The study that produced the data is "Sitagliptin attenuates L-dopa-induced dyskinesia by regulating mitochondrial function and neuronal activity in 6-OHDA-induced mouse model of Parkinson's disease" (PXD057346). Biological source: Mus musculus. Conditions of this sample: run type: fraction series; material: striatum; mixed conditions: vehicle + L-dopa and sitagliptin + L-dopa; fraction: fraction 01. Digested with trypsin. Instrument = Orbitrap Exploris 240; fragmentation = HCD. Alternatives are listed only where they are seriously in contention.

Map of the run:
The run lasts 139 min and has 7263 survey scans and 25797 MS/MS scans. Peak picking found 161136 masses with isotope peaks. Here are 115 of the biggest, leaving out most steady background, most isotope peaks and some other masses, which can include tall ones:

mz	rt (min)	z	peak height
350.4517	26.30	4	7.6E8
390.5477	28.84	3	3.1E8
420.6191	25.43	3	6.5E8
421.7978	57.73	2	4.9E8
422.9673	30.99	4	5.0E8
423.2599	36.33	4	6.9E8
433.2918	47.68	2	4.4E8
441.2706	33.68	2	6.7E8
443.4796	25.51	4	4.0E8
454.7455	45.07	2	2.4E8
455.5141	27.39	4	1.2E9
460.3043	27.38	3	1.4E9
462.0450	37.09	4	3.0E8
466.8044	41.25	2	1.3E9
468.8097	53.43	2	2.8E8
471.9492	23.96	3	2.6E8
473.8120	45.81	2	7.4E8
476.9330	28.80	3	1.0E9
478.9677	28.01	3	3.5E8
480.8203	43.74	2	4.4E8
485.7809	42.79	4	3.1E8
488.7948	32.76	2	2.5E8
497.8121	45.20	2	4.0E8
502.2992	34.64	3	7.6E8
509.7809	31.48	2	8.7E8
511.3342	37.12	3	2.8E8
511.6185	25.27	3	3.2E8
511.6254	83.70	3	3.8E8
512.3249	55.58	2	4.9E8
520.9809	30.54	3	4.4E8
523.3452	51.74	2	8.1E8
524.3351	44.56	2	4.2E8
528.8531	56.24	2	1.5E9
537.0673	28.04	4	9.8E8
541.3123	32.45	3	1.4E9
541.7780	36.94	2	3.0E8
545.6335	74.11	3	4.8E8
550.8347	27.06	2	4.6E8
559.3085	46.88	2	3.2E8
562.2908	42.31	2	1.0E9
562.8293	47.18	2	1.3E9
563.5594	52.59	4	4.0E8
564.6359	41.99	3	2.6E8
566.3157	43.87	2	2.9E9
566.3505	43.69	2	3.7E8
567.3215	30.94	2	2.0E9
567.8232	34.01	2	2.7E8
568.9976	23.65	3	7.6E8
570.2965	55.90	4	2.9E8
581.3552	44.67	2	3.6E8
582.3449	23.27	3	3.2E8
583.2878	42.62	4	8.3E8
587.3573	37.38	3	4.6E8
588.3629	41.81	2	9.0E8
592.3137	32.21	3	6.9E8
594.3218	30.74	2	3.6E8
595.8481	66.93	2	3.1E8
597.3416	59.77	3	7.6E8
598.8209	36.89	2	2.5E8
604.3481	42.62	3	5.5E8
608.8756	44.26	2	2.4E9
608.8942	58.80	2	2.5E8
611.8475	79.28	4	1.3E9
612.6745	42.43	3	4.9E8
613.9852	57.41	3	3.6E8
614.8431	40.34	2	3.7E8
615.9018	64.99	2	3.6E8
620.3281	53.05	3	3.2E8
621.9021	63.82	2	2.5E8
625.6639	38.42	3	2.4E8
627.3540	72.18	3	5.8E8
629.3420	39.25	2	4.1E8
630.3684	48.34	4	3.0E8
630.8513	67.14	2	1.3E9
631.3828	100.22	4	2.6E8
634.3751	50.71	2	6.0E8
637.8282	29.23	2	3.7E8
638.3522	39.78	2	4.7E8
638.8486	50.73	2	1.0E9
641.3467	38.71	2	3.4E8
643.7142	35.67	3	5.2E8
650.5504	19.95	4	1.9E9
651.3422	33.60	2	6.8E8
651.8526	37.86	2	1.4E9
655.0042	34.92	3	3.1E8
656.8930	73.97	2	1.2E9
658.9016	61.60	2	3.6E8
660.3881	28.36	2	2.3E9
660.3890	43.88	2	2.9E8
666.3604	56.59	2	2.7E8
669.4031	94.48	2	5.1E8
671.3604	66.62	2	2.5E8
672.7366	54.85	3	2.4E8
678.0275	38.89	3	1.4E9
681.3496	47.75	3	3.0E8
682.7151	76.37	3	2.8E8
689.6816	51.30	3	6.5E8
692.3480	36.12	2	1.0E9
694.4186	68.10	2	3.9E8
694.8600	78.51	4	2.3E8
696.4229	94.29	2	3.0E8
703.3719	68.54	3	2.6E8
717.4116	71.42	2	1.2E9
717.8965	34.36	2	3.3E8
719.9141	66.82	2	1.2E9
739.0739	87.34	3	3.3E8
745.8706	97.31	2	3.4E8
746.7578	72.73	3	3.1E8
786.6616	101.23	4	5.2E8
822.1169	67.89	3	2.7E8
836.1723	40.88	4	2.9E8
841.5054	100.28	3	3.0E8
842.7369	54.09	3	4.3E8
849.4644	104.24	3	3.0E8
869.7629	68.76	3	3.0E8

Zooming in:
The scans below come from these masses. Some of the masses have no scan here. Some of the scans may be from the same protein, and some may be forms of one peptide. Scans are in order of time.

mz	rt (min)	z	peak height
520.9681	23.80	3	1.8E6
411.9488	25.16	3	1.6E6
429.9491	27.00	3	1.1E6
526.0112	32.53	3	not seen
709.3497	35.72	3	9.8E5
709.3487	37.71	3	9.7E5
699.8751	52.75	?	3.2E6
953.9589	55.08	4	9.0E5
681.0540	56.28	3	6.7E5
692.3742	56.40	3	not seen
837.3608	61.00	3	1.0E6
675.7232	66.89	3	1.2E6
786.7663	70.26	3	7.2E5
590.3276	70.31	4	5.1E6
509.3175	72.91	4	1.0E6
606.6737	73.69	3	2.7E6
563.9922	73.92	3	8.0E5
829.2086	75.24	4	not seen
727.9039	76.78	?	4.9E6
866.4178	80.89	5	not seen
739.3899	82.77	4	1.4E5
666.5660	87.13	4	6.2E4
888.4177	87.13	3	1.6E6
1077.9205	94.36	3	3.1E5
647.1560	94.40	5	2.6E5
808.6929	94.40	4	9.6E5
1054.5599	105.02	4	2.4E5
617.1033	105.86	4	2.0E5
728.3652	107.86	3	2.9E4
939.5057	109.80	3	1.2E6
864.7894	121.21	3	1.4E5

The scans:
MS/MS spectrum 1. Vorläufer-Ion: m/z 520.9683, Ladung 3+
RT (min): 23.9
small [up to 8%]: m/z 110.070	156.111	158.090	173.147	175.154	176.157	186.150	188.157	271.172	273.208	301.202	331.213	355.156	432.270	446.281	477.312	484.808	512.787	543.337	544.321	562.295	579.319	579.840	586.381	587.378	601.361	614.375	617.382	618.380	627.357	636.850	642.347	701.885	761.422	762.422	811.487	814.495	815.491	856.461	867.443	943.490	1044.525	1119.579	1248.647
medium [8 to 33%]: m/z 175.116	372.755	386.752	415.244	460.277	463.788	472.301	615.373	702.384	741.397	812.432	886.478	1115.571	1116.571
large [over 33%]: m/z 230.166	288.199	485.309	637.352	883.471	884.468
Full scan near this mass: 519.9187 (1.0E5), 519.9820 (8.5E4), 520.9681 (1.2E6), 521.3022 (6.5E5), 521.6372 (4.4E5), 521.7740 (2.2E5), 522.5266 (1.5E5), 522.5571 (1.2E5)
Ranking:
1) (tmt)-TSGSK(tmt)PAADIR (confidence 0.99)
Interpreted peaks: 158.09 = y1-NH3, 175.12 = y1, 230.17 = cleaved tag, 271.17 = y2-NH3, 288.20 = y2, 331.21 = b1, 355.16 = internal PAAD, 460.28 = b5++, 544.32 = b7++, 562.30 = b4, 579.84 = b8++, 637.35 = b9++, 642.35 = y6

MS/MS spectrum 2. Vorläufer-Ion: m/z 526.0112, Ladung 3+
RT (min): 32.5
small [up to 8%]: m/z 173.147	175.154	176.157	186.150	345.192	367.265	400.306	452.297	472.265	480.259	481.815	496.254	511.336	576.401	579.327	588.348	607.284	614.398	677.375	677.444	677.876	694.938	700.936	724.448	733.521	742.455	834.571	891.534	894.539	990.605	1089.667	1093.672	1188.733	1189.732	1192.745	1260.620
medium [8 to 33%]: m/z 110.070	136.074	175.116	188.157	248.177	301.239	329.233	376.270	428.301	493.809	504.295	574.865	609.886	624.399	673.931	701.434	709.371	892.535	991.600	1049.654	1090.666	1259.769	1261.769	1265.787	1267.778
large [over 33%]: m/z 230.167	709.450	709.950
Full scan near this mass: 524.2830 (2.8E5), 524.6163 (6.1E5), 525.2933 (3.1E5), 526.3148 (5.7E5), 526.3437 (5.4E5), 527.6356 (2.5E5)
Ranking:
1) (tmt)-VVVSQTK(tmt)K(tmt) (confidence 0.99)
Interpreted peaks: 230.17 = cleaved tag, 301.24 = a1, 329.23 = b1, 367.27 = y2++, 376.27 = y1, 400.31 = a2, 428.30 = b2, 481.82 = y4++, 574.87 = y6++, 614.40 = b4, 624.40 = y7++, 724.45 = b5-H2O, 733.52 = y2, 742.46 = b5, 834.57 = y3, 1049.65 = y5

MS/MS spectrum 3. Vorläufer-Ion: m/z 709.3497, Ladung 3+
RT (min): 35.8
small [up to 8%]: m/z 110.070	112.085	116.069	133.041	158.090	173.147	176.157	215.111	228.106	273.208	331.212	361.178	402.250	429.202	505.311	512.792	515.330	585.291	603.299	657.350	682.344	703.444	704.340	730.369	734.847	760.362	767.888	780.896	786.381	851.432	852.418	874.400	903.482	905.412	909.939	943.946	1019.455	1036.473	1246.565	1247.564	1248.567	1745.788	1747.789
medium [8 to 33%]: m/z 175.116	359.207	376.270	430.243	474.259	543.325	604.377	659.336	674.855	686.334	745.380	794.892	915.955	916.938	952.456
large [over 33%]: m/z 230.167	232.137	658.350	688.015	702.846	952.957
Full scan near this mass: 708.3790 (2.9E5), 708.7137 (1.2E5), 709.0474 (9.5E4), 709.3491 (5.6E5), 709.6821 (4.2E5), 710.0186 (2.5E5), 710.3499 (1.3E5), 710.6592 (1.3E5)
Ranking:
1) (tmt)-EALN(deam)SC(cam)NK(tmt)M(ox)EIEGR (confidence 0.99)
Interpreted peaks: 112.09 = imm R-NH3, 133.04 = imm C(cam), 158.09 = y1-NH3, 175.12 = y1, 215.11 = y2-NH3, 230.17 = cleaved tag, 232.14 = y2, 331.21 = a1, 359.21 = b1, 361.18 = y3, 402.25 = a2, 430.24 = b2, 474.26 = y4, 515.33 = a3, 543.33 = b3, 585.29 = y5-H2O, 603.30 = y5, 658.35 = b4, 686.33 = y6-CH4SO, 688.02 = precursor-CH4SO+++, 702.85 = y10-CH4SO++, 734.85 = y10++, 745.38 = b5, 905.41 = b6, 1019.46 = b7

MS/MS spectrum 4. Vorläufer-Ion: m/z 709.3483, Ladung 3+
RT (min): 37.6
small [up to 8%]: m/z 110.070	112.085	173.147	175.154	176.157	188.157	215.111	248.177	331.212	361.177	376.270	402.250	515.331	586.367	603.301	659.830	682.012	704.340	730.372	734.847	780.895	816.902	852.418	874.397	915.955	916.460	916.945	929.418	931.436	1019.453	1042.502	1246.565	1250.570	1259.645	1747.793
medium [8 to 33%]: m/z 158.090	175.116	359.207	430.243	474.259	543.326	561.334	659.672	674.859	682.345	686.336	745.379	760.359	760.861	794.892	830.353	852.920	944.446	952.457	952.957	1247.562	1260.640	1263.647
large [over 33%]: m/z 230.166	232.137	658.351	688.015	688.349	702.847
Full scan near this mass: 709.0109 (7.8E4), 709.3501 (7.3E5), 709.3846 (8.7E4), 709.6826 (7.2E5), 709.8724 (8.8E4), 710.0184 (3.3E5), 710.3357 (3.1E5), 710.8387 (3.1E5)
The same precursor as scan 3, but 2 min later. Recurring here: scan 3's b5, b7, y1, y2, y3, y4, y5 and y10++.
Ranking:
1) (tmt)-EALN(deam)SC(cam)NK(tmt)M(ox)EIEGR (confidence 0.99)
Interpreted peaks: 112.09 = imm R-NH3, 158.09 = y1-NH3, 175.12 = y1, 215.11 = y2-NH3, 230.17 = cleaved tag, 232.14 = y2, 331.21 = a1, 359.21 = b1, 361.18 = y3, 402.25 = a2, 430.24 = b2, 474.26 = y4, 515.33 = a3, 543.33 = b3, 603.30 = y5, 658.35 = b4, 686.34 = y6-CH4SO, 688.02 = precursor-CH4SO+++, 688.35 = precursor-CH4SO+++ isotope, 702.85 = y10-CH4SO++, 734.85 = y10++, 745.38 = b5, 1019.45 = b7

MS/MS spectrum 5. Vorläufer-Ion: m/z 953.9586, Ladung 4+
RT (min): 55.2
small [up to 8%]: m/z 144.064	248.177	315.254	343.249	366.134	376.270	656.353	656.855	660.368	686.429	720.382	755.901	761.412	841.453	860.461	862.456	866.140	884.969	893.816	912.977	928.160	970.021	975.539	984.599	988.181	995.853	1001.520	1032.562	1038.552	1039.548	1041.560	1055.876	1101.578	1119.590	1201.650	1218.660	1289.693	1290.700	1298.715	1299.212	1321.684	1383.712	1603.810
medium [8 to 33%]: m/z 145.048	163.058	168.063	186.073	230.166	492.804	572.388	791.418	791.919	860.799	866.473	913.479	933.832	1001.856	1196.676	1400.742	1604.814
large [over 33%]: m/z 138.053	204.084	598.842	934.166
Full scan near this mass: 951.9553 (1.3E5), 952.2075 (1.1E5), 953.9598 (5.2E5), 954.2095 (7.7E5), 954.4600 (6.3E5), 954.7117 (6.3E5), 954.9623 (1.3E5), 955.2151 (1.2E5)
Ranking:
1) (tmt)-INTTIGSVAAQDPDAARNPVK(tmt), glycosylated (about 1216 Da of glycan, composition uncertain) (confidence 0.90)
Interpreted peaks: 138.05 = HexNAc fragment oxonium, 144.06 = HexNAc fragment oxonium, 168.06 = HexNAc-2H2O oxonium, 186.07 = HexNAc-H2O oxonium, 204.08 = HexNAc oxonium, 230.17 = cleaved tag, 315.25 = a1, 343.25 = b1, 366.13 = HexHexNAc oxonium, 376.27 = y1, 492.80 = y7++, 572.39 = y3, 598.84 = y9++, 656.35 = y10++, 656.86 = y10++ isotope, 686.43 = y4, 720.38 = y11++, 755.90 = y12++, 791.42 = y13++, 791.92 = y13++ isotope, 866.14 = Y0+++, 866.47 = Y0+++ isotope, 912.98 = y16++, 913.48 = y16++ isotope, 933.83 = Y1+++, 984.60 = y7, 1001.52 = Y2+++, 1196.68 = y9, 1298.72 = Y0++, 1299.21 = Y0++ isotope, 1383.71 = b12-NH3, 1400.74 = b12

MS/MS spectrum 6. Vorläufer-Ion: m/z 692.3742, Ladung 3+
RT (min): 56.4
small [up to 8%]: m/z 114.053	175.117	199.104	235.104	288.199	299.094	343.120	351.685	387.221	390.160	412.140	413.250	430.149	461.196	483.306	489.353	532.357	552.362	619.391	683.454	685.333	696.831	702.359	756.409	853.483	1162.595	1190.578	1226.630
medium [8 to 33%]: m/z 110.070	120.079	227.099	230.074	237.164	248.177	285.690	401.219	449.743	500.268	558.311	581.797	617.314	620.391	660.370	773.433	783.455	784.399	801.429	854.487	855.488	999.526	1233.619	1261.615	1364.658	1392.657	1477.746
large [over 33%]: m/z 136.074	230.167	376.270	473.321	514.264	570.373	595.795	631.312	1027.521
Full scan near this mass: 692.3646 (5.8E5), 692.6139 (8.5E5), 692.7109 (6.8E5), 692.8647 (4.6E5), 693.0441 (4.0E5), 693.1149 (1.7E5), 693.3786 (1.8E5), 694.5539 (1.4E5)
Ranking:
1) (tmt)-RGDGSVPEYAMIPPK(tmt) (confidence 0.99)
Interpreted peaks: 136.07 = imm Y, 199.10 = internal PE-CO, 227.10 = internal PE, 230.07 = internal GDG, 230.17 = cleaved tag, 235.10 = internal YA, 237.16 = y2++, 285.69 = y3++, 351.69 = b5++, 376.27 = y1, 390.16 = internal PEY, 401.22 = b6++, 449.74 = b7++, 461.20 = internal PEYA, 473.32 = y2, 514.26 = b8++, 552.36 = y3-H2O, 558.31 = b3, 570.37 = y3, 595.80 = b9++, 631.31 = b10++, 683.45 = y4, 685.33 = b5-NH3, 696.83 = b11++, 702.36 = b5, 773.43 = a6, 784.40 = b6-NH3, 801.43 = b6, 999.53 = a8, 1027.52 = b8, 1162.60 = a9, 1190.58 = b9, 1233.62 = a10, 1261.62 = b10, 1364.66 = a11, 1392.66 = b11

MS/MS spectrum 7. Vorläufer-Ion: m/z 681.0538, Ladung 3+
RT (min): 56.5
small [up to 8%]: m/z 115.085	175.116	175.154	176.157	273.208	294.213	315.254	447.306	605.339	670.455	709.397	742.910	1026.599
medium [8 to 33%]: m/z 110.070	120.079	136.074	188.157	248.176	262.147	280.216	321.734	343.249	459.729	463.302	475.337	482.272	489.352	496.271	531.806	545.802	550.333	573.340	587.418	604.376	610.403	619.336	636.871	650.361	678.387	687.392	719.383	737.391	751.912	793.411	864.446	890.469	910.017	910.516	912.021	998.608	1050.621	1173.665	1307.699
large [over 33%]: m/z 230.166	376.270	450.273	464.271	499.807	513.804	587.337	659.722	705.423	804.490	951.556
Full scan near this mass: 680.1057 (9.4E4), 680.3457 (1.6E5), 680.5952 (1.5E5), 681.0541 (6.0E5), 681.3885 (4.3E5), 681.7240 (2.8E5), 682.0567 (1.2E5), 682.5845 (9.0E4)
Ranking:
1) (tmt)-K(tmt)M(ox)PC(cam)VFVTEVK(tmt) (confidence 0.99)
Interpreted peaks: 120.08 = imm F, 230.17 = cleaved tag, 294.21 = b1++, 376.27 = y1, 475.34 = y2, 496.27 = b4++, 545.80 = b5++, 587.42 = b1, 604.38 = y3, 619.34 = b6++, 659.72 = precursor-CH4SO+++, 670.46 = b2-CH4SO, 705.42 = y4, 804.49 = y5, 951.56 = y6, 1026.60 = b5-CH4SO, 1050.62 = y7, 1173.67 = b6-CH4SO, 1307.70 = y9

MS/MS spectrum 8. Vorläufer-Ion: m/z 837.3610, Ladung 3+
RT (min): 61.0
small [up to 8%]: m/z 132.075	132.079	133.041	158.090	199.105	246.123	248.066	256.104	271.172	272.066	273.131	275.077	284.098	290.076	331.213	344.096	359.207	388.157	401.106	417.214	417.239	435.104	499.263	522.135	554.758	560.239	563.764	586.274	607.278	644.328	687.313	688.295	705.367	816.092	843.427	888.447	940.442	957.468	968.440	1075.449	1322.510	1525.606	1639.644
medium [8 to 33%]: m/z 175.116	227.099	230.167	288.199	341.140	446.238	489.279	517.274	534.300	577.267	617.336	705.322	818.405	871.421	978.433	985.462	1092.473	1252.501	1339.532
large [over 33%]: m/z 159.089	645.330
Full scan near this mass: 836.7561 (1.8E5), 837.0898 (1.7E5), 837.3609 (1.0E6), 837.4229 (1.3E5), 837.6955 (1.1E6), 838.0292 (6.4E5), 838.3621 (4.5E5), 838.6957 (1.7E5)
Ranking:
1) (tmt)-ESAQPENWSC(cam)NC(cam)IQC(cam)ELR (confidence 0.99)
Interpreted peaks: 133.04 = imm C(cam), 158.09 = y1-NH3, 159.09 = imm W, 175.12 = y1, 199.11 = internal PE-CO, 227.10 = internal PE, 230.17 = cleaved tag, 248.07 = internal SC(cam), 271.17 = y2-NH3, 272.07 = internal C(cam)E-H2O, 275.08 = internal C(cam)N, 288.20 = y2, 290.08 = internal C(cam)E, 331.21 = a1, 341.14 = internal PEN, 359.21 = b1, 388.16 = internal NWS, 417.24 = y3, 435.10 = internal C(cam)NC(cam), 446.24 = b2, 489.28 = a3, 499.26 = b3-H2O, 517.27 = b3, 522.14 = internal SC(cam)NC(cam), 560.24 = y4-NH3, 577.27 = y4, 617.34 = a4, 645.33 = b4, 687.31 = y5-H2O, 688.30 = y5-NH3, 705.32 = y5, 818.41 = y6, 843.43 = a6, 871.42 = b6, 957.47 = a7, 968.44 = b7-NH3, 978.43 = y7, 985.46 = b7, 1075.45 = y8-NH3, 1092.47 = y8, 1252.50 = y9, 1322.51 = y10-NH3, 1339.53 = y10, 1525.61 = y11, 1639.64 = y12

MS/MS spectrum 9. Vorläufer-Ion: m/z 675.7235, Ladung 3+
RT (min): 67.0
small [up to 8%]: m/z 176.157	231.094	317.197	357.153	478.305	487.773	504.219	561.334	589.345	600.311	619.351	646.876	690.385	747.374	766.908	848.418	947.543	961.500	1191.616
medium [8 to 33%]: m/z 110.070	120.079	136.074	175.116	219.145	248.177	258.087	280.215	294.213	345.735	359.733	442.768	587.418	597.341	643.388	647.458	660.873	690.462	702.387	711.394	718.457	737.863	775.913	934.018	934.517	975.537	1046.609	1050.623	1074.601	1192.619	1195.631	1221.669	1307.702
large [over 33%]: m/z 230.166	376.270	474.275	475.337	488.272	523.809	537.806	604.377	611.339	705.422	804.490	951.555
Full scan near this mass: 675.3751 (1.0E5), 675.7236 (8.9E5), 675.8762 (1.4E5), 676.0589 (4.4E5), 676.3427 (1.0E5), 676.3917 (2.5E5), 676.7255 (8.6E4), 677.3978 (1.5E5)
Compared with scan 7, this peptide measures about 15.99 Da lighter. The peaks in common include scan 7's y1, y2, y3, y4, y5, y6, y7 and y9. Shifted by that mass, divided by the ion's charge: that scan's b4++ to 488.27, b5++ to 537.81, b6++ to 611.34.
Ranking:
1) (tmt)-K(tmt)MPC(cam)VFVTEVK(tmt) (confidence 0.99)
Interpreted peaks: 120.08 = imm F, 230.17 = cleaved tag, 231.09 = internal TE, 258.09 = internal PC(cam), 294.21 = b1++, 357.15 = internal PC(cam)V, 359.73 = b2++, 376.27 = y1, 475.34 = y2, 488.27 = b4++, 504.22 = internal PC(cam)VF, 537.81 = b5++, 587.42 = b1, 604.38 = y3, 611.34 = b6++, 660.87 = b7++, 690.46 = a2, 702.39 = b8-H2O++, 705.42 = y4, 711.39 = b8++, 718.46 = b2, 766.91 = b9-H2O++, 775.91 = b9++, 804.49 = y5, 947.54 = a4, 951.56 = y6, 975.54 = b4, 1046.61 = a5, 1050.62 = y7, 1074.60 = b5, 1221.67 = b6, 1307.70 = y9

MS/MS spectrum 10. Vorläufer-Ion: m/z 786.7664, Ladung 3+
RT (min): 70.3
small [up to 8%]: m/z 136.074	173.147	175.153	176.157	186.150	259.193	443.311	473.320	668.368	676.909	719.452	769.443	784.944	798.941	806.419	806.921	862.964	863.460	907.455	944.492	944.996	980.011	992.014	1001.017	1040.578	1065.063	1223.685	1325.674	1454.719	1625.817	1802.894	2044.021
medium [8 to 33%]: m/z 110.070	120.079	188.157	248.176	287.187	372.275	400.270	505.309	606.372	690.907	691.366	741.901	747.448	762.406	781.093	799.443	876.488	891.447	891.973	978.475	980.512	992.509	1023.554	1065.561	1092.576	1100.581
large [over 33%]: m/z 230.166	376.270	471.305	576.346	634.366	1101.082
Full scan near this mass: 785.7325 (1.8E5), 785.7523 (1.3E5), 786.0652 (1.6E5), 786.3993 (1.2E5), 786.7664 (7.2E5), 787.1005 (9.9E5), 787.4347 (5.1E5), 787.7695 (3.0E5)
Ranking:
1) (tmt)-GIAYIEFK(tmt)SEADAEK(tmt) (confidence 0.99)
Interpreted peaks: 120.08 = imm F, 136.07 = imm Y, 230.17 = cleaved tag, 259.19 = a1, 287.19 = b1, 372.28 = a2, 376.27 = y1, 400.27 = b2, 443.31 = a3, 471.31 = b3, 505.31 = y2, 576.35 = y3, 606.37 = a4, 634.37 = b4, 668.37 = y8++, 690.91 = b8++, 691.37 = y4, 719.45 = a5, 741.90 = y9++, 747.45 = b5, 762.41 = y5, 781.09 = precursor-NH3+++, 798.94 = b10++, 799.44 = b10++ isotope, 806.42 = y10++, 806.92 = y10++ isotope, 862.96 = y11++, 863.46 = y11++ isotope, 876.49 = b6, 891.45 = y6, 891.97 = b12++, 944.49 = y12++, 945.00 = y12++ isotope, 978.48 = y7, 980.01 = y13++, 980.51 = y13++ isotope, 992.01 = b14++, 992.51 = b14++ isotope, 1023.55 = b7

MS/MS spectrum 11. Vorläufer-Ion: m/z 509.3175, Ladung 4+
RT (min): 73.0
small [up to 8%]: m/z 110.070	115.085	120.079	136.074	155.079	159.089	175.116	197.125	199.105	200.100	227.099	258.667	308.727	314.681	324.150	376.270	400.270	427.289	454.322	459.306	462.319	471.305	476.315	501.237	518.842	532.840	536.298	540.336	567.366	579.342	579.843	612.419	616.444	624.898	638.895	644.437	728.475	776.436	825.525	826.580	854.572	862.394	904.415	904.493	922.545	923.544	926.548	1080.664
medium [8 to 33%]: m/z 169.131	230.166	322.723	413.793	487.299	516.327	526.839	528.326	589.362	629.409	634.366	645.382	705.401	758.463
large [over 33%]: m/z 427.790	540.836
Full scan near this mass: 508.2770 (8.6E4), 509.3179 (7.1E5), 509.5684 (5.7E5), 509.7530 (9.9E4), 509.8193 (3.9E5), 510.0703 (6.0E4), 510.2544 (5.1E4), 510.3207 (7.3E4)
Ranking:
1) (tmt)-GK(tmt)PLPEPVLWT(-h2o)K(tmt) (confidence 0.90)
Interpreted peaks: 159.09 = imm W, 169.13 = internal PV-CO, 197.13 = internal PV, 199.11 = internal PE-CO, 227.10 = internal PE, 230.17 = cleaved tag, 314.68 = y3-NH3++, 322.72 = b2++, 324.15 = internal PEP, 376.27 = y1, 427.79 = b4++, 459.31 = y2, 476.32 = b5++, 536.30 = internal PEPVL, 540.84 = b6++, 589.36 = b7++, 616.44 = a2, 638.90 = b8++, 644.44 = b2, 645.38 = y3, 758.46 = y4, 826.58 = a4, 854.57 = b4, 1080.66 = b6

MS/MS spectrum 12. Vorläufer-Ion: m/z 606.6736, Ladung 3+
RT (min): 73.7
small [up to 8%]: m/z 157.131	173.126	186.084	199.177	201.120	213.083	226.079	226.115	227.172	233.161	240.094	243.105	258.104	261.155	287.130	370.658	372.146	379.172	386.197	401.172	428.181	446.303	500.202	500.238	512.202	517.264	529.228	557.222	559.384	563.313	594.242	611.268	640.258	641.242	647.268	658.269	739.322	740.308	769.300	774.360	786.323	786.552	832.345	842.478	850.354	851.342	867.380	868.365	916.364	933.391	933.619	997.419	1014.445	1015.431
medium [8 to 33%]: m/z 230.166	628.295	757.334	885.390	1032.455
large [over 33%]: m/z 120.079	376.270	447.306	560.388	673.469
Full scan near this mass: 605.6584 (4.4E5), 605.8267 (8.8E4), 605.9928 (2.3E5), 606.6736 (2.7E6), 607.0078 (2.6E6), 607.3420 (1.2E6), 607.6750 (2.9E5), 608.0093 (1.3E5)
Ranking:
1) VTGQNQEQFLLLAK(tmt) (confidence 0.99)
Interpreted peaks: 120.08 = imm F, 173.13 = a2, 186.08 = internal GQ, 199.18 = internal LL-CO, 201.12 = b2, 227.17 = internal LL, 230.17 = cleaved tag, 233.16 = internal FL-CO, 240.09 = internal QE-H2O, 243.11 = internal QN, 258.10 = internal QE, 261.16 = internal FL, 287.13 = internal TGQ, 372.15 = internal NQE, 376.27 = y1, 386.20 = b4, 401.17 = internal TGQN, 428.18 = internal GQNQ, 447.31 = y2, 500.20 = internal QNQE, 500.24 = b5, 560.39 = y3, 611.27 = b6-NH3, 628.30 = b6, 673.47 = y4, 739.32 = b7-H2O, 740.31 = b7-NH3, 757.33 = b7, 786.55 = y5, 867.38 = b8-H2O, 868.37 = b8-NH3, 885.39 = b8, 933.62 = y6, 1014.45 = b9-H2O, 1015.43 = b9-NH3, 1032.46 = b9

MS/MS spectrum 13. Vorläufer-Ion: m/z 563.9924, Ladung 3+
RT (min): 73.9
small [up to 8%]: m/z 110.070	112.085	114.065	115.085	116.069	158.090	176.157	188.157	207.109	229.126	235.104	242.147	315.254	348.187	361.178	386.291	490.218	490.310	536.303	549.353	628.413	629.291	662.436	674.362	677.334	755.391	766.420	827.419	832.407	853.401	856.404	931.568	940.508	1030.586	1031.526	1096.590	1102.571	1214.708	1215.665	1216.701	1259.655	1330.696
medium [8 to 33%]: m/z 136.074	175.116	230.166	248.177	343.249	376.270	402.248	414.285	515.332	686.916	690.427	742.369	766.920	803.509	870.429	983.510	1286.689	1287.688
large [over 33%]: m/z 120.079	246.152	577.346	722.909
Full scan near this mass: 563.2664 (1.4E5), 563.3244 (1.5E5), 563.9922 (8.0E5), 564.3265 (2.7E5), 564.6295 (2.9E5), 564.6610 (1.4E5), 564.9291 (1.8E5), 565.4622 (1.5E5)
Ranking:
1) (tmt)-LAYILQIREDAR (confidence 0.99)
Interpreted peaks: 112.09 = imm R-NH3, 136.07 = imm Y, 158.09 = y1-NH3, 175.12 = y1, 207.11 = internal AY-CO, 229.13 = y2-NH3, 230.17 = cleaved tag, 235.10 = internal AY, 242.15 = internal LQ, 246.15 = y2, 315.25 = a1, 343.25 = b1, 348.19 = internal AYI, 361.18 = y3, 386.29 = a2, 414.29 = b2, 490.22 = y4, 549.35 = a3, 577.35 = b3, 629.29 = y5-NH3, 662.44 = a4, 674.36 = y11++, 690.43 = b4, 722.91 = b10++, 742.37 = y6-NH3, 803.51 = b5, 870.43 = y7-NH3, 931.57 = b6, 983.51 = y8-NH3, 1096.59 = y9-NH3, 1259.66 = y10-NH3, 1330.70 = y11-NH3

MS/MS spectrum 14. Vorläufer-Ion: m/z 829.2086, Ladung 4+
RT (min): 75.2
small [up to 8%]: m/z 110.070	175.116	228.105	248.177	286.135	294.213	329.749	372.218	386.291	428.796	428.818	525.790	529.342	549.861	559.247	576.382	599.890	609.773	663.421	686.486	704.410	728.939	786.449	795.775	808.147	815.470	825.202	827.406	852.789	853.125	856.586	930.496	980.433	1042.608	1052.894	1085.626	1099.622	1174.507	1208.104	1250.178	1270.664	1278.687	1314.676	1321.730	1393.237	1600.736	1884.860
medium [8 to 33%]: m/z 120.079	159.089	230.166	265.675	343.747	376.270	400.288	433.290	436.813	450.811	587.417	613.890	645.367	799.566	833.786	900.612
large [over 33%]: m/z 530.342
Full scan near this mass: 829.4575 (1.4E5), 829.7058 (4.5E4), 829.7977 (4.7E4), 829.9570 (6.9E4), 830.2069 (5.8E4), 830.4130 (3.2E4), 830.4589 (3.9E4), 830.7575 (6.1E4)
Ranking:
1) (tmt)-K(tmt)VLTPTQVMNRPSSISWDGLDPGK(tmt) (confidence 0.99)
Interpreted peaks: 159.09 = imm W, 230.17 = cleaved tag, 265.68 = y3++, 286.14 = internal DGL, 294.21 = b1++, 343.75 = b2++, 376.27 = y1, 400.29 = b3++, 433.29 = y2, 450.81 = b4++, 530.34 = y3, 549.86 = b6++, 587.42 = b1, 613.89 = b7++, 645.37 = y4, 663.42 = b8++, 686.49 = b2, 704.41 = b15+++, 728.94 = b9++, 799.57 = b3, 815.47 = y6, 833.79 = b18+++, 852.79 = b19+++, 853.13 = b19+++ isotope, 900.61 = b4, 930.50 = y7, 1099.62 = b16++, 1250.18 = b18++, 1278.69 = b19++, 1314.68 = y22++

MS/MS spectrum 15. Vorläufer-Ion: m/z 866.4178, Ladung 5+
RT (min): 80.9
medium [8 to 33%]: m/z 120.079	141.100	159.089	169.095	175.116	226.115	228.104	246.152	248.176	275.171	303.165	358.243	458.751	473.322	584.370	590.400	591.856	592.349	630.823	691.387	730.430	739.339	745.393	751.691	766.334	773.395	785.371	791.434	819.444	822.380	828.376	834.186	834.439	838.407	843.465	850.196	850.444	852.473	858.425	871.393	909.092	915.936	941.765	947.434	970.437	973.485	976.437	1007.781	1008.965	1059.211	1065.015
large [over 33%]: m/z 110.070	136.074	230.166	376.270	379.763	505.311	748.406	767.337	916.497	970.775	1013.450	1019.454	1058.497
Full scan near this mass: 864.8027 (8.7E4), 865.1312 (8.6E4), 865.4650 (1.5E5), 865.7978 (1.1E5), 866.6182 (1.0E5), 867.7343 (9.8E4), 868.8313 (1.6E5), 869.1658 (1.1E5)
Ranking:
1) (tmt)-QQK(tmt)PLEEC(cam)EDDEGVHTEELDSELELPAGWEK(tmt) with an M+1 precursor (confidence 0.99)
Interpreted peaks: 110.07 = imm H, 159.09 = imm W, 226.12 = internal PAG, 230.17 = cleaved tag, 376.27 = y1, 458.75 = y6++, 505.31 = y2, 591.86 = b6++, 691.39 = y3, 748.41 = y4, 751.69 = b15+++, 785.37 = b16+++, 819.44 = y5, 858.43 = b10++, 871.39 = b18+++, 909.09 = b19+++, 915.94 = b11++, 916.50 = y6, 947.43 = b20+++, 976.44 = b21+++, 1008.97 = b13++, 1019.45 = b22+++, 1058.50 = b14++

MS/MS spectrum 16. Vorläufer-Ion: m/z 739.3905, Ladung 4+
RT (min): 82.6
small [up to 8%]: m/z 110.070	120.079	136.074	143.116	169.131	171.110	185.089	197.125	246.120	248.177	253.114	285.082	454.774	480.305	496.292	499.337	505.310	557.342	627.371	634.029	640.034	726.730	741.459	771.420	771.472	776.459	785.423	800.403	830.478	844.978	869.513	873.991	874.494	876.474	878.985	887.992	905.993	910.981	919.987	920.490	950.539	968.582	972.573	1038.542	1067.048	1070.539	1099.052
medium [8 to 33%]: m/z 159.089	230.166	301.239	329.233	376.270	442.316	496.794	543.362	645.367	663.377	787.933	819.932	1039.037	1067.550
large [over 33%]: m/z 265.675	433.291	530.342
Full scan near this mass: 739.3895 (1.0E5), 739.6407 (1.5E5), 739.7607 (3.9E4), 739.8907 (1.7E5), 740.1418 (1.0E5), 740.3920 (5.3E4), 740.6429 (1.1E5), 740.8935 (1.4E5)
Against scan 14, this peptide measures about 359.27 Da lighter. The peaks in common include scan 14's y1, y2, y3, y3++ and y4. Moved by the same mass, divided by the ion's charge: scan 14's b16++ to 919.99 (b15++ here), b18++ to 1070.54 (b17++ here), b19++ to 1099.05 (b18++ here).
Ranking:
1) (tmt)-VLTPTQVM(ox)NRPSS(-h2o)ISWDGLDPGK(tmt) (confidence 0.75)
2) (tmt)-VLTPTQVM(ox)NRPS(-h2o)SISWDGLDPGK(tmt) (confidence 0.10)
3) another sequence or form (confidence 0.15)
Too few site-determining ions to place the modification firmly.
Interpreted peaks under the best match: 143.12 = internal GL-CO, 159.09 = imm W, 171.11 = internal GL, 185.09 = internal PS, 230.17 = cleaved tag, 265.68 = y3++, 301.24 = a1, 329.23 = b1, 376.27 = y1, 433.29 = y2, 442.32 = b2, 530.34 = y3, 543.36 = b3, 645.37 = y4, 741.46 = b5, 785.42 = b12++, 819.93 = b13++, 869.51 = b6, 876.47 = b14++, 910.98 = b15-H2O++, 919.99 = b15++, 920.49 = b15++ isotope, 968.58 = b7, 1070.54 = b17++, 1099.05 = b18++

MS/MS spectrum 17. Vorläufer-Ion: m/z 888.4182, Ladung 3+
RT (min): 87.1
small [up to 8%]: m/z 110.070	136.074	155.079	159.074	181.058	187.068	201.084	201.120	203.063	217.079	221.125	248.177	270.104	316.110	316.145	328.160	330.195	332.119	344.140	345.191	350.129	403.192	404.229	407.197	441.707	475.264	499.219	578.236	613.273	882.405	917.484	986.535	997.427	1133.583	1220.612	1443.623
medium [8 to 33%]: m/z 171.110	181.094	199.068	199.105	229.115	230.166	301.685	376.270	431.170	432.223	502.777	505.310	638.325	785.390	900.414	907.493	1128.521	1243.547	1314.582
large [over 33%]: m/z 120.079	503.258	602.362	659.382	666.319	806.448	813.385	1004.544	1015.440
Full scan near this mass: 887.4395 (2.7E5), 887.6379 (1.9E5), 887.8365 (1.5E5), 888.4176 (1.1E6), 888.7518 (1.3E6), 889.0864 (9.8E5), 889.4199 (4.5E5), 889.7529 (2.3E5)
Ranking:
1) (tmt)-DSAYFSDLDAESEPTFGPEK(tmt) (confidence 0.99)
Interpreted peaks: 120.08 = imm F, 136.07 = imm Y, 155.08 = internal GP, 159.07 = internal SA, 171.11 = internal PT-CO, 181.09 = internal PT-H2O, 187.07 = internal DA, 199.07 = internal ES-H2O, 199.11 = internal PT, 201.08 = internal AE, 201.12 = internal DL-CO, 203.06 = internal SD, 217.08 = internal ES, 229.12 = internal DL, 230.17 = cleaved tag, 301.69 = y3++, 316.11 = internal DAE, 316.15 = internal SDL, 330.20 = y4++, 332.12 = internal FSD-H2O, 344.14 = internal DLD, 345.19 = b1, 350.13 = internal FSD, 376.27 = y1, 403.19 = internal PTFG, 404.23 = a2, 431.17 = internal SDLD, 432.22 = b2, 475.26 = a3, 502.78 = y7++, 503.26 = b3, 505.31 = y2, 602.36 = y3, 638.33 = a4, 659.38 = y4, 666.32 = b4, 785.39 = a5, 806.45 = y5, 813.39 = b5, 882.41 = b6-H2O, 900.41 = b6, 907.49 = y6, 986.54 = y7-H2O, 997.43 = b7-H2O, 1004.54 = y7, 1015.44 = b7, 1128.52 = b8, 1133.58 = y8, 1220.61 = y9, 1243.55 = b9, 1314.58 = b10, 1443.62 = b11

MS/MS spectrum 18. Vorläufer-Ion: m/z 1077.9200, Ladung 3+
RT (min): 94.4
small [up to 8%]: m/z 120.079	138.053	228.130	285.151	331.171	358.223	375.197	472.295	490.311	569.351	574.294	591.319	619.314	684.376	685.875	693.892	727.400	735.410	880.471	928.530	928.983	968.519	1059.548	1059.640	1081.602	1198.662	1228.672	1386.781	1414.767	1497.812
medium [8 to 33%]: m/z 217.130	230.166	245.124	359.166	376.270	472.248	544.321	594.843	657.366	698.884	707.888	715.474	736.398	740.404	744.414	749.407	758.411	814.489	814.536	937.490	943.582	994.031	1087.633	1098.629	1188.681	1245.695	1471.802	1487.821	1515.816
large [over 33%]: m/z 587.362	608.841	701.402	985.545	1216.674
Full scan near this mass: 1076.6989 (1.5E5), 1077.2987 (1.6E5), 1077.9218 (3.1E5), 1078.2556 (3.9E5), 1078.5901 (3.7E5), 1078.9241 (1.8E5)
Ranking:
1) (tmt)-QK(tmt)VEGSEPTTPFNLFIGNLNPNK(tmt) (confidence 0.99)
Interpreted peaks: 120.08 = imm F, 217.13 = internal PF-CO, 228.13 = internal NL, 230.17 = cleaved tag, 245.12 = internal PF, 285.15 = internal IGN, 358.22 = b1, 359.17 = internal PFN, 375.20 = internal FNL, 376.27 = y1, 472.25 = internal PFNL, 472.30 = b4++, 490.31 = y2, 544.32 = b6++, 569.35 = y3-H2O, 587.36 = y3, 608.84 = b7++, 619.31 = internal PFNLF, 657.37 = b8++, 684.38 = y4-NH3, 698.88 = b9-H2O++, 701.40 = y4, 707.89 = b9++, 715.47 = b2, 749.41 = b10-H2O++, 758.41 = b10++, 814.49 = y5, 814.54 = b3, 880.47 = b12++, 928.53 = y6, 928.98 = b13-NH3++, 937.49 = b13++, 943.58 = b4, 968.52 = y7-NH3, 985.55 = y7, 994.03 = b14++, 1059.64 = a6, 1081.60 = y8-NH3, 1087.63 = b6, 1098.63 = y8, 1188.68 = a7, 1198.66 = b7-H2O, 1216.67 = b7, 1228.67 = y9-NH3, 1245.70 = y9, 1386.78 = a9, 1414.77 = b9, 1487.82 = a10, 1497.81 = b10-H2O, 1515.82 = b10

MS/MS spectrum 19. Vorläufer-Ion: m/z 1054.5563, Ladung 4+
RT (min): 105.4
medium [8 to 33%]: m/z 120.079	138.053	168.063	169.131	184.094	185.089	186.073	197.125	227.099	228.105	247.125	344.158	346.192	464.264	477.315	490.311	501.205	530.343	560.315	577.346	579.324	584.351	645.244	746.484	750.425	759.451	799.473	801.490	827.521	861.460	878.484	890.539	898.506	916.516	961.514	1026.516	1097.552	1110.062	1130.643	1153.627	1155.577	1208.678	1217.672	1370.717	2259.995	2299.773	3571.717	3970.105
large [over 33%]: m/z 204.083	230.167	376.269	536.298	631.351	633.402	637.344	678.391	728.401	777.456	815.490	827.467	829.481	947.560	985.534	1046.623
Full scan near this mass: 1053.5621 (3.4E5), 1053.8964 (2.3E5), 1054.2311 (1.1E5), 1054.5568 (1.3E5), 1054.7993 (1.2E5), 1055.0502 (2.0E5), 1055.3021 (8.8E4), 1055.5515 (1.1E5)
Ranking:
1) (tmt)-AYLTVLGVPEK(tmt)PQISGFSSPVM(ox)EGDLM(ox)QLTC(cam)K(tmt) (confidence 0.90)
Interpreted peaks: 120.08 = imm F, 230.17 = cleaved tag, 344.16 = internal PVM(ox), 376.27 = y1, 464.26 = b2, 536.30 = y2, 577.35 = b3, 584.35 = internal PEK(tmt), 637.34 = y3, 645.24 = internal PVM(ox)EGD, 678.39 = b4, 750.43 = y4, 759.45 = b5-H2O, 777.46 = b5, 815.49 = b11++, 861.46 = y5-NH3, 878.48 = y5, 890.54 = b6, 947.56 = b7, 961.51 = y6-CH4SO, 1046.62 = b8

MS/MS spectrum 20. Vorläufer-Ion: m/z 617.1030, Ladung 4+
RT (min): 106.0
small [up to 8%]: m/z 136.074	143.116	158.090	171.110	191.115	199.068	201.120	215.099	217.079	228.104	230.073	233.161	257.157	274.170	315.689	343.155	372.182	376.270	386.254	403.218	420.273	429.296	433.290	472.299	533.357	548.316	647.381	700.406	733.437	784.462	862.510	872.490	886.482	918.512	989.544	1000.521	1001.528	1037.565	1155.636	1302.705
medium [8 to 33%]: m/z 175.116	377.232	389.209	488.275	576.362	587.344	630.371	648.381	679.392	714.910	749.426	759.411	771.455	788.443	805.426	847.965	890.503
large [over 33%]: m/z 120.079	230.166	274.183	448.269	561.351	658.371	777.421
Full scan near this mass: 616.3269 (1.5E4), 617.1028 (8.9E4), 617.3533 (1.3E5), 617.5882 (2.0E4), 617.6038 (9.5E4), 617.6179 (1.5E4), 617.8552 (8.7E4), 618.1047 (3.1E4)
Ranking:
1) (tmt)-FAISELFAK(tmt)NDLAVVDVR (confidence 0.99)
Interpreted peaks: 120.08 = imm F, 143.12 = internal AV-CO, 158.09 = y1-NH3, 171.11 = internal AV, 175.12 = y1, 199.07 = internal SE-H2O, 201.12 = internal IS, 215.10 = internal VD, 217.08 = internal SE, 230.07 = internal ND, 230.17 = cleaved tag, 257.16 = y2-NH3, 274.18 = y2, 343.16 = internal NDL, 372.18 = y3-NH3, 377.23 = b1, 389.21 = y3, 420.27 = a2, 429.30 = internal AK(tmt), 448.27 = b2, 472.30 = internal K(tmt)N, 488.28 = y4, 533.36 = a3, 561.35 = b3, 576.36 = internal FAK(tmt), 587.34 = y5, 630.37 = b4-H2O, 648.38 = b4, 658.37 = y6, 679.39 = y10++, 700.41 = internal K(tmt)NDL, 714.91 = y11++, 733.44 = b9++, 749.43 = a5, 759.41 = b5-H2O, 771.46 = y7, 777.42 = b5, 788.44 = y12++, 847.97 = b11++, 862.51 = a6, 872.49 = b6-H2O, 886.48 = y8, 890.50 = b6, 1000.52 = y9, 1001.53 = y9 isotope, 1037.57 = b7

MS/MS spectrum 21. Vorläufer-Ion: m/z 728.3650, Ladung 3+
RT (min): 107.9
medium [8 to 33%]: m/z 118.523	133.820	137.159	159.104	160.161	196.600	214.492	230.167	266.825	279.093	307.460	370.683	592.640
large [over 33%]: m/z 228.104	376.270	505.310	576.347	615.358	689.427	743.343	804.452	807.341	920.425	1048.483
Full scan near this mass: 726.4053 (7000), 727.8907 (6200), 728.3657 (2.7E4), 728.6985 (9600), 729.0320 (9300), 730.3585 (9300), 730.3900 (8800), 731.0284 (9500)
Ranking:
1) (tmt)-WM(ox)EDIQM(ox)AIDLAEK(tmt) (confidence 0.99)
Interpreted peaks: 230.17 = cleaved tag, 376.27 = y1, 505.31 = y2, 576.35 = y3, 689.43 = y4, 743.34 = b4-CH4SO, 804.45 = y5, 807.34 = b4, 920.43 = b5, 1048.48 = b6

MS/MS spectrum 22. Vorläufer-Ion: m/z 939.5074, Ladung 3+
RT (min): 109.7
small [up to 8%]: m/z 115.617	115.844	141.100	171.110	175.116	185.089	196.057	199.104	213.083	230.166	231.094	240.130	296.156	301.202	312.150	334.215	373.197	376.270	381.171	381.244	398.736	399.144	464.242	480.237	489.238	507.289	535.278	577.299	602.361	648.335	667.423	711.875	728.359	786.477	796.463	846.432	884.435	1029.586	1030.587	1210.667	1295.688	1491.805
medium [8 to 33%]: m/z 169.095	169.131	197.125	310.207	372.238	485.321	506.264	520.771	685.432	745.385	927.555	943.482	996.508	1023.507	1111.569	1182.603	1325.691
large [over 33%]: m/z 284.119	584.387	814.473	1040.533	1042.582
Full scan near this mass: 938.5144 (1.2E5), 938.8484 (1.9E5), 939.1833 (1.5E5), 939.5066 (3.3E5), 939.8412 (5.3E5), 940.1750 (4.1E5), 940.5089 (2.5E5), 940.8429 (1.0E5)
Ranking:
1) (tmt)-AALVTELDPADPVLAAPPTPAAPFSR (confidence 0.99)
Interpreted peaks: 141.10 = internal PA-CO, 169.10 = internal PA, 169.13 = internal PV-CO, 171.11 = internal PT-CO, 175.12 = y1, 185.09 = internal DP-CO, 197.13 = internal PV, 199.10 = internal PT, 213.08 = internal DP, 230.17 = cleaved tag, 231.09 = internal TE, 240.13 = internal AAP, 284.12 = internal DPA, 296.16 = internal PPT, 301.20 = b1, 310.21 = internal PVL, 312.15 = internal DPV, 372.24 = b2, 373.20 = y7++, 381.17 = internal PADP, 381.24 = internal PVLA, 399.14 = internal DPAD, 464.24 = internal PPTPA, 480.24 = internal PADPV, 485.32 = b3, 489.24 = y4-NH3, 506.26 = y4, 520.77 = y10++, 535.28 = internal PPTPAA, 577.30 = y5, 584.39 = b4, 648.34 = y6, 667.42 = b5-H2O, 685.43 = b5, 728.36 = y7-NH3, 745.39 = y7, 786.48 = a6, 796.46 = b6-H2O, 814.47 = b6, 846.43 = y8, 927.56 = b7, 943.48 = y9, 1023.51 = y10-NH3, 1040.53 = y10, 1042.58 = b8, 1111.57 = y11, 1182.60 = y12, 1210.67 = b10, 1295.69 = y13, 1325.69 = b11, 1491.81 = y15

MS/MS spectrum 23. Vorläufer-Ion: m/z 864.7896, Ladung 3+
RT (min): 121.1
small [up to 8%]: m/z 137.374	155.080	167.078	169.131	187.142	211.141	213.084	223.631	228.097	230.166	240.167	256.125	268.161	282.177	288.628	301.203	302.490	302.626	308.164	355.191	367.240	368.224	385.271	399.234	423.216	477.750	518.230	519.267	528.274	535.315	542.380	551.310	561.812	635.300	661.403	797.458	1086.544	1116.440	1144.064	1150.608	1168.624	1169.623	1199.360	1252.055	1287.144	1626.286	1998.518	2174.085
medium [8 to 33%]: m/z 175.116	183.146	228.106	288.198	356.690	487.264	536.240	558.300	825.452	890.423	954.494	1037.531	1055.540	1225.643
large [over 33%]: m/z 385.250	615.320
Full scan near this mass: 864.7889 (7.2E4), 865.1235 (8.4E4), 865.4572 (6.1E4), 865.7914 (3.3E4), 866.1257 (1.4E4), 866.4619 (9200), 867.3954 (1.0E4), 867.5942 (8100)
Ranking:
1) (tmt)-AADAGPLETLGPLAPVPSAVC(triox)PLR (confidence 0.90)
Interpreted peaks: 155.08 = internal GP, 175.12 = y1, 183.15 = internal PL-CO, 211.14 = internal PL, 230.17 = cleaved tag, 256.13 = internal PSA, 268.16 = internal GPL, 282.18 = internal PLA, 288.20 = y2, 301.20 = b1, 355.19 = internal VPSA, 367.24 = y3-H2O, 368.22 = y3-NH3, 385.25 = y3, 487.26 = b3, 518.23 = y4-H2O, 536.24 = y4, 551.31 = internal PVPSAV, 558.30 = b4, 615.32 = b5, 797.46 = a7, 825.45 = b7, 890.42 = y8, 954.49 = b8, 1037.53 = b9-H2O, 1055.54 = b9, 1086.54 = y10, 1150.61 = b10-H2O, 1168.62 = b10, 1169.62 = b10 isotope, 1225.64 = b11

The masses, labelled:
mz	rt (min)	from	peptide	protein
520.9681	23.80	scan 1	(tmt)-TSGSK(tmt)PAADIR	Cadm2
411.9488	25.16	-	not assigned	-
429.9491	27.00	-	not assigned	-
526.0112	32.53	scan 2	(tmt)-VVVSQTK(tmt)K(tmt)	Ncl
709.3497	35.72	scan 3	(tmt)-EALN(deam)SC(cam)NK(tmt)M(ox)EIEGR	Ncl
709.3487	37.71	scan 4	(tmt)-EALN(deam)SC(cam)NK(tmt)M(ox)EIEGR	Ncl
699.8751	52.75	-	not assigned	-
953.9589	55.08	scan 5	(tmt)-INTTIGSVAAQDPDAARNPVK(tmt) with an N-glycan of about 1216 Da, composition not settled	Cdh6
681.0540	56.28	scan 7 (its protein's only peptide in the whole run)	(tmt)-K(tmt)M(ox)PC(cam)VFVTEVK(tmt)	Rlig1 (rests on one peptide)
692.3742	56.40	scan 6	(tmt)-RGDGSVPEYAMIPPK(tmt)	a variant or close relative of Magi1
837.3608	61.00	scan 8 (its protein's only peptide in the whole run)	(tmt)-ESAQPENWSC(cam)NC(cam)IQC(cam)ELR	Gprasp1 (rests on one peptide)
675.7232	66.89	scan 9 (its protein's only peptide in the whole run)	(tmt)-K(tmt)MPC(cam)VFVTEVK(tmt)	Rlig1 (rests on one peptide)
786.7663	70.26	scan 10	(tmt)-GIAYIEFK(tmt)SEADAEK(tmt)	Ncl
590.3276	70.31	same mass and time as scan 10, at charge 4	(tmt)-GIAYIEFK(tmt)SEADAEK(tmt)	Ncl
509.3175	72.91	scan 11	(tmt)-GK(tmt)PLPEPVLWT(-h2o)K(tmt)	Cadm2
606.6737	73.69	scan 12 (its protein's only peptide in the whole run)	VTGQNQEQFLLLAK(tmt)	Cops7a (rests on one peptide)
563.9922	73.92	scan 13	(tmt)-LAYILQIREDAR	Cdh6
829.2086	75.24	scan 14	(tmt)-K(tmt)VLTPTQVMNRPSSISWDGLDPGK(tmt)	Pebp1
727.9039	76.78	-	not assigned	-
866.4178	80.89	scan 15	(tmt)-QQK(tmt)PLEEC(cam)EDDEGVHTEELDSELELPAGWEK(tmt) with an M+1 precursor	Magi1
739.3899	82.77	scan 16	(tmt)-VLTPTQVM(ox)NRPSS(-h2o)ISWDGLDPGK(tmt) (site uncertain)	Pebp1
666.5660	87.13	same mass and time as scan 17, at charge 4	(tmt)-DSAYFSDLDAESEPTFGPEK(tmt)	Aatk
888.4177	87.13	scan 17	(tmt)-DSAYFSDLDAESEPTFGPEK(tmt)	Aatk
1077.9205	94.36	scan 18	(tmt)-QK(tmt)VEGSEPTTPFNLFIGNLNPNK(tmt)	Ncl
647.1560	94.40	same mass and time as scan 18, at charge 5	(tmt)-QK(tmt)VEGSEPTTPFNLFIGNLNPNK(tmt)	Ncl
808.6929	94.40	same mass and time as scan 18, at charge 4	(tmt)-QK(tmt)VEGSEPTTPFNLFIGNLNPNK(tmt)	Ncl
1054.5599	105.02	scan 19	(tmt)-AYLTVLGVPEK(tmt)PQISGFSSPVM(ox)EGDLM(ox)QLTC(cam)K(tmt)	Cadm2
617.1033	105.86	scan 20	(tmt)-FAISELFAK(tmt)NDLAVVDVR	Ncl
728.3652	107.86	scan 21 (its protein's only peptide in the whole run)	(tmt)-WM(ox)EDIQM(ox)AIDLAEK(tmt)	Farp1 (rests on one peptide)
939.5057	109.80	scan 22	(tmt)-AALVTELDPADPVLAAPPTPAAPFSR	Aatk
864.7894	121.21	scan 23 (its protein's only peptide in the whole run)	(tmt)-AADAGPLETLGPLAPVPSAVC(triox)PLR	Trim65 (rests on one peptide)

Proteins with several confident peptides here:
- Scans 1, 11 and 19: 3 peptides of Cell adhesion molecule 2 (Cadm2, Q8BLQ9). These scans cover residues 116-158 and 252-263 of its 435 residues.
- Scans 2, 3, 4, 10, 18 and 20: 5 peptides of Nucleolin (Ncl, P09405). These scans cover residues 64-71, 298-320, 327-344, 432-446 and 539-552 of its 707 residues.
- Scans 5 and 13: 2 peptides of Cadherin-6 (Cdh6, P97326). These scans cover residues 386-418 of its 790 residues.
- Scans 6 and 15: 2 peptides of Membrane-associated guanylate kinase, WW and PDZ domain-containing protein 1 (Magi1, Q6RHR9) or of its close relatives.
- Scans 14 and 16: 2 peptides of Phosphatidylethanolamine-binding protein 1 (Pebp1, P70296). These scans cover residues 39-62 of its 187 residues.
- Scans 17 and 22: 2 peptides of Serine/threonine-protein kinase LMTK1 (Aatk, Q80YE4). These scans cover residues 998-1017 and 1302-1327 of its 1365 residues.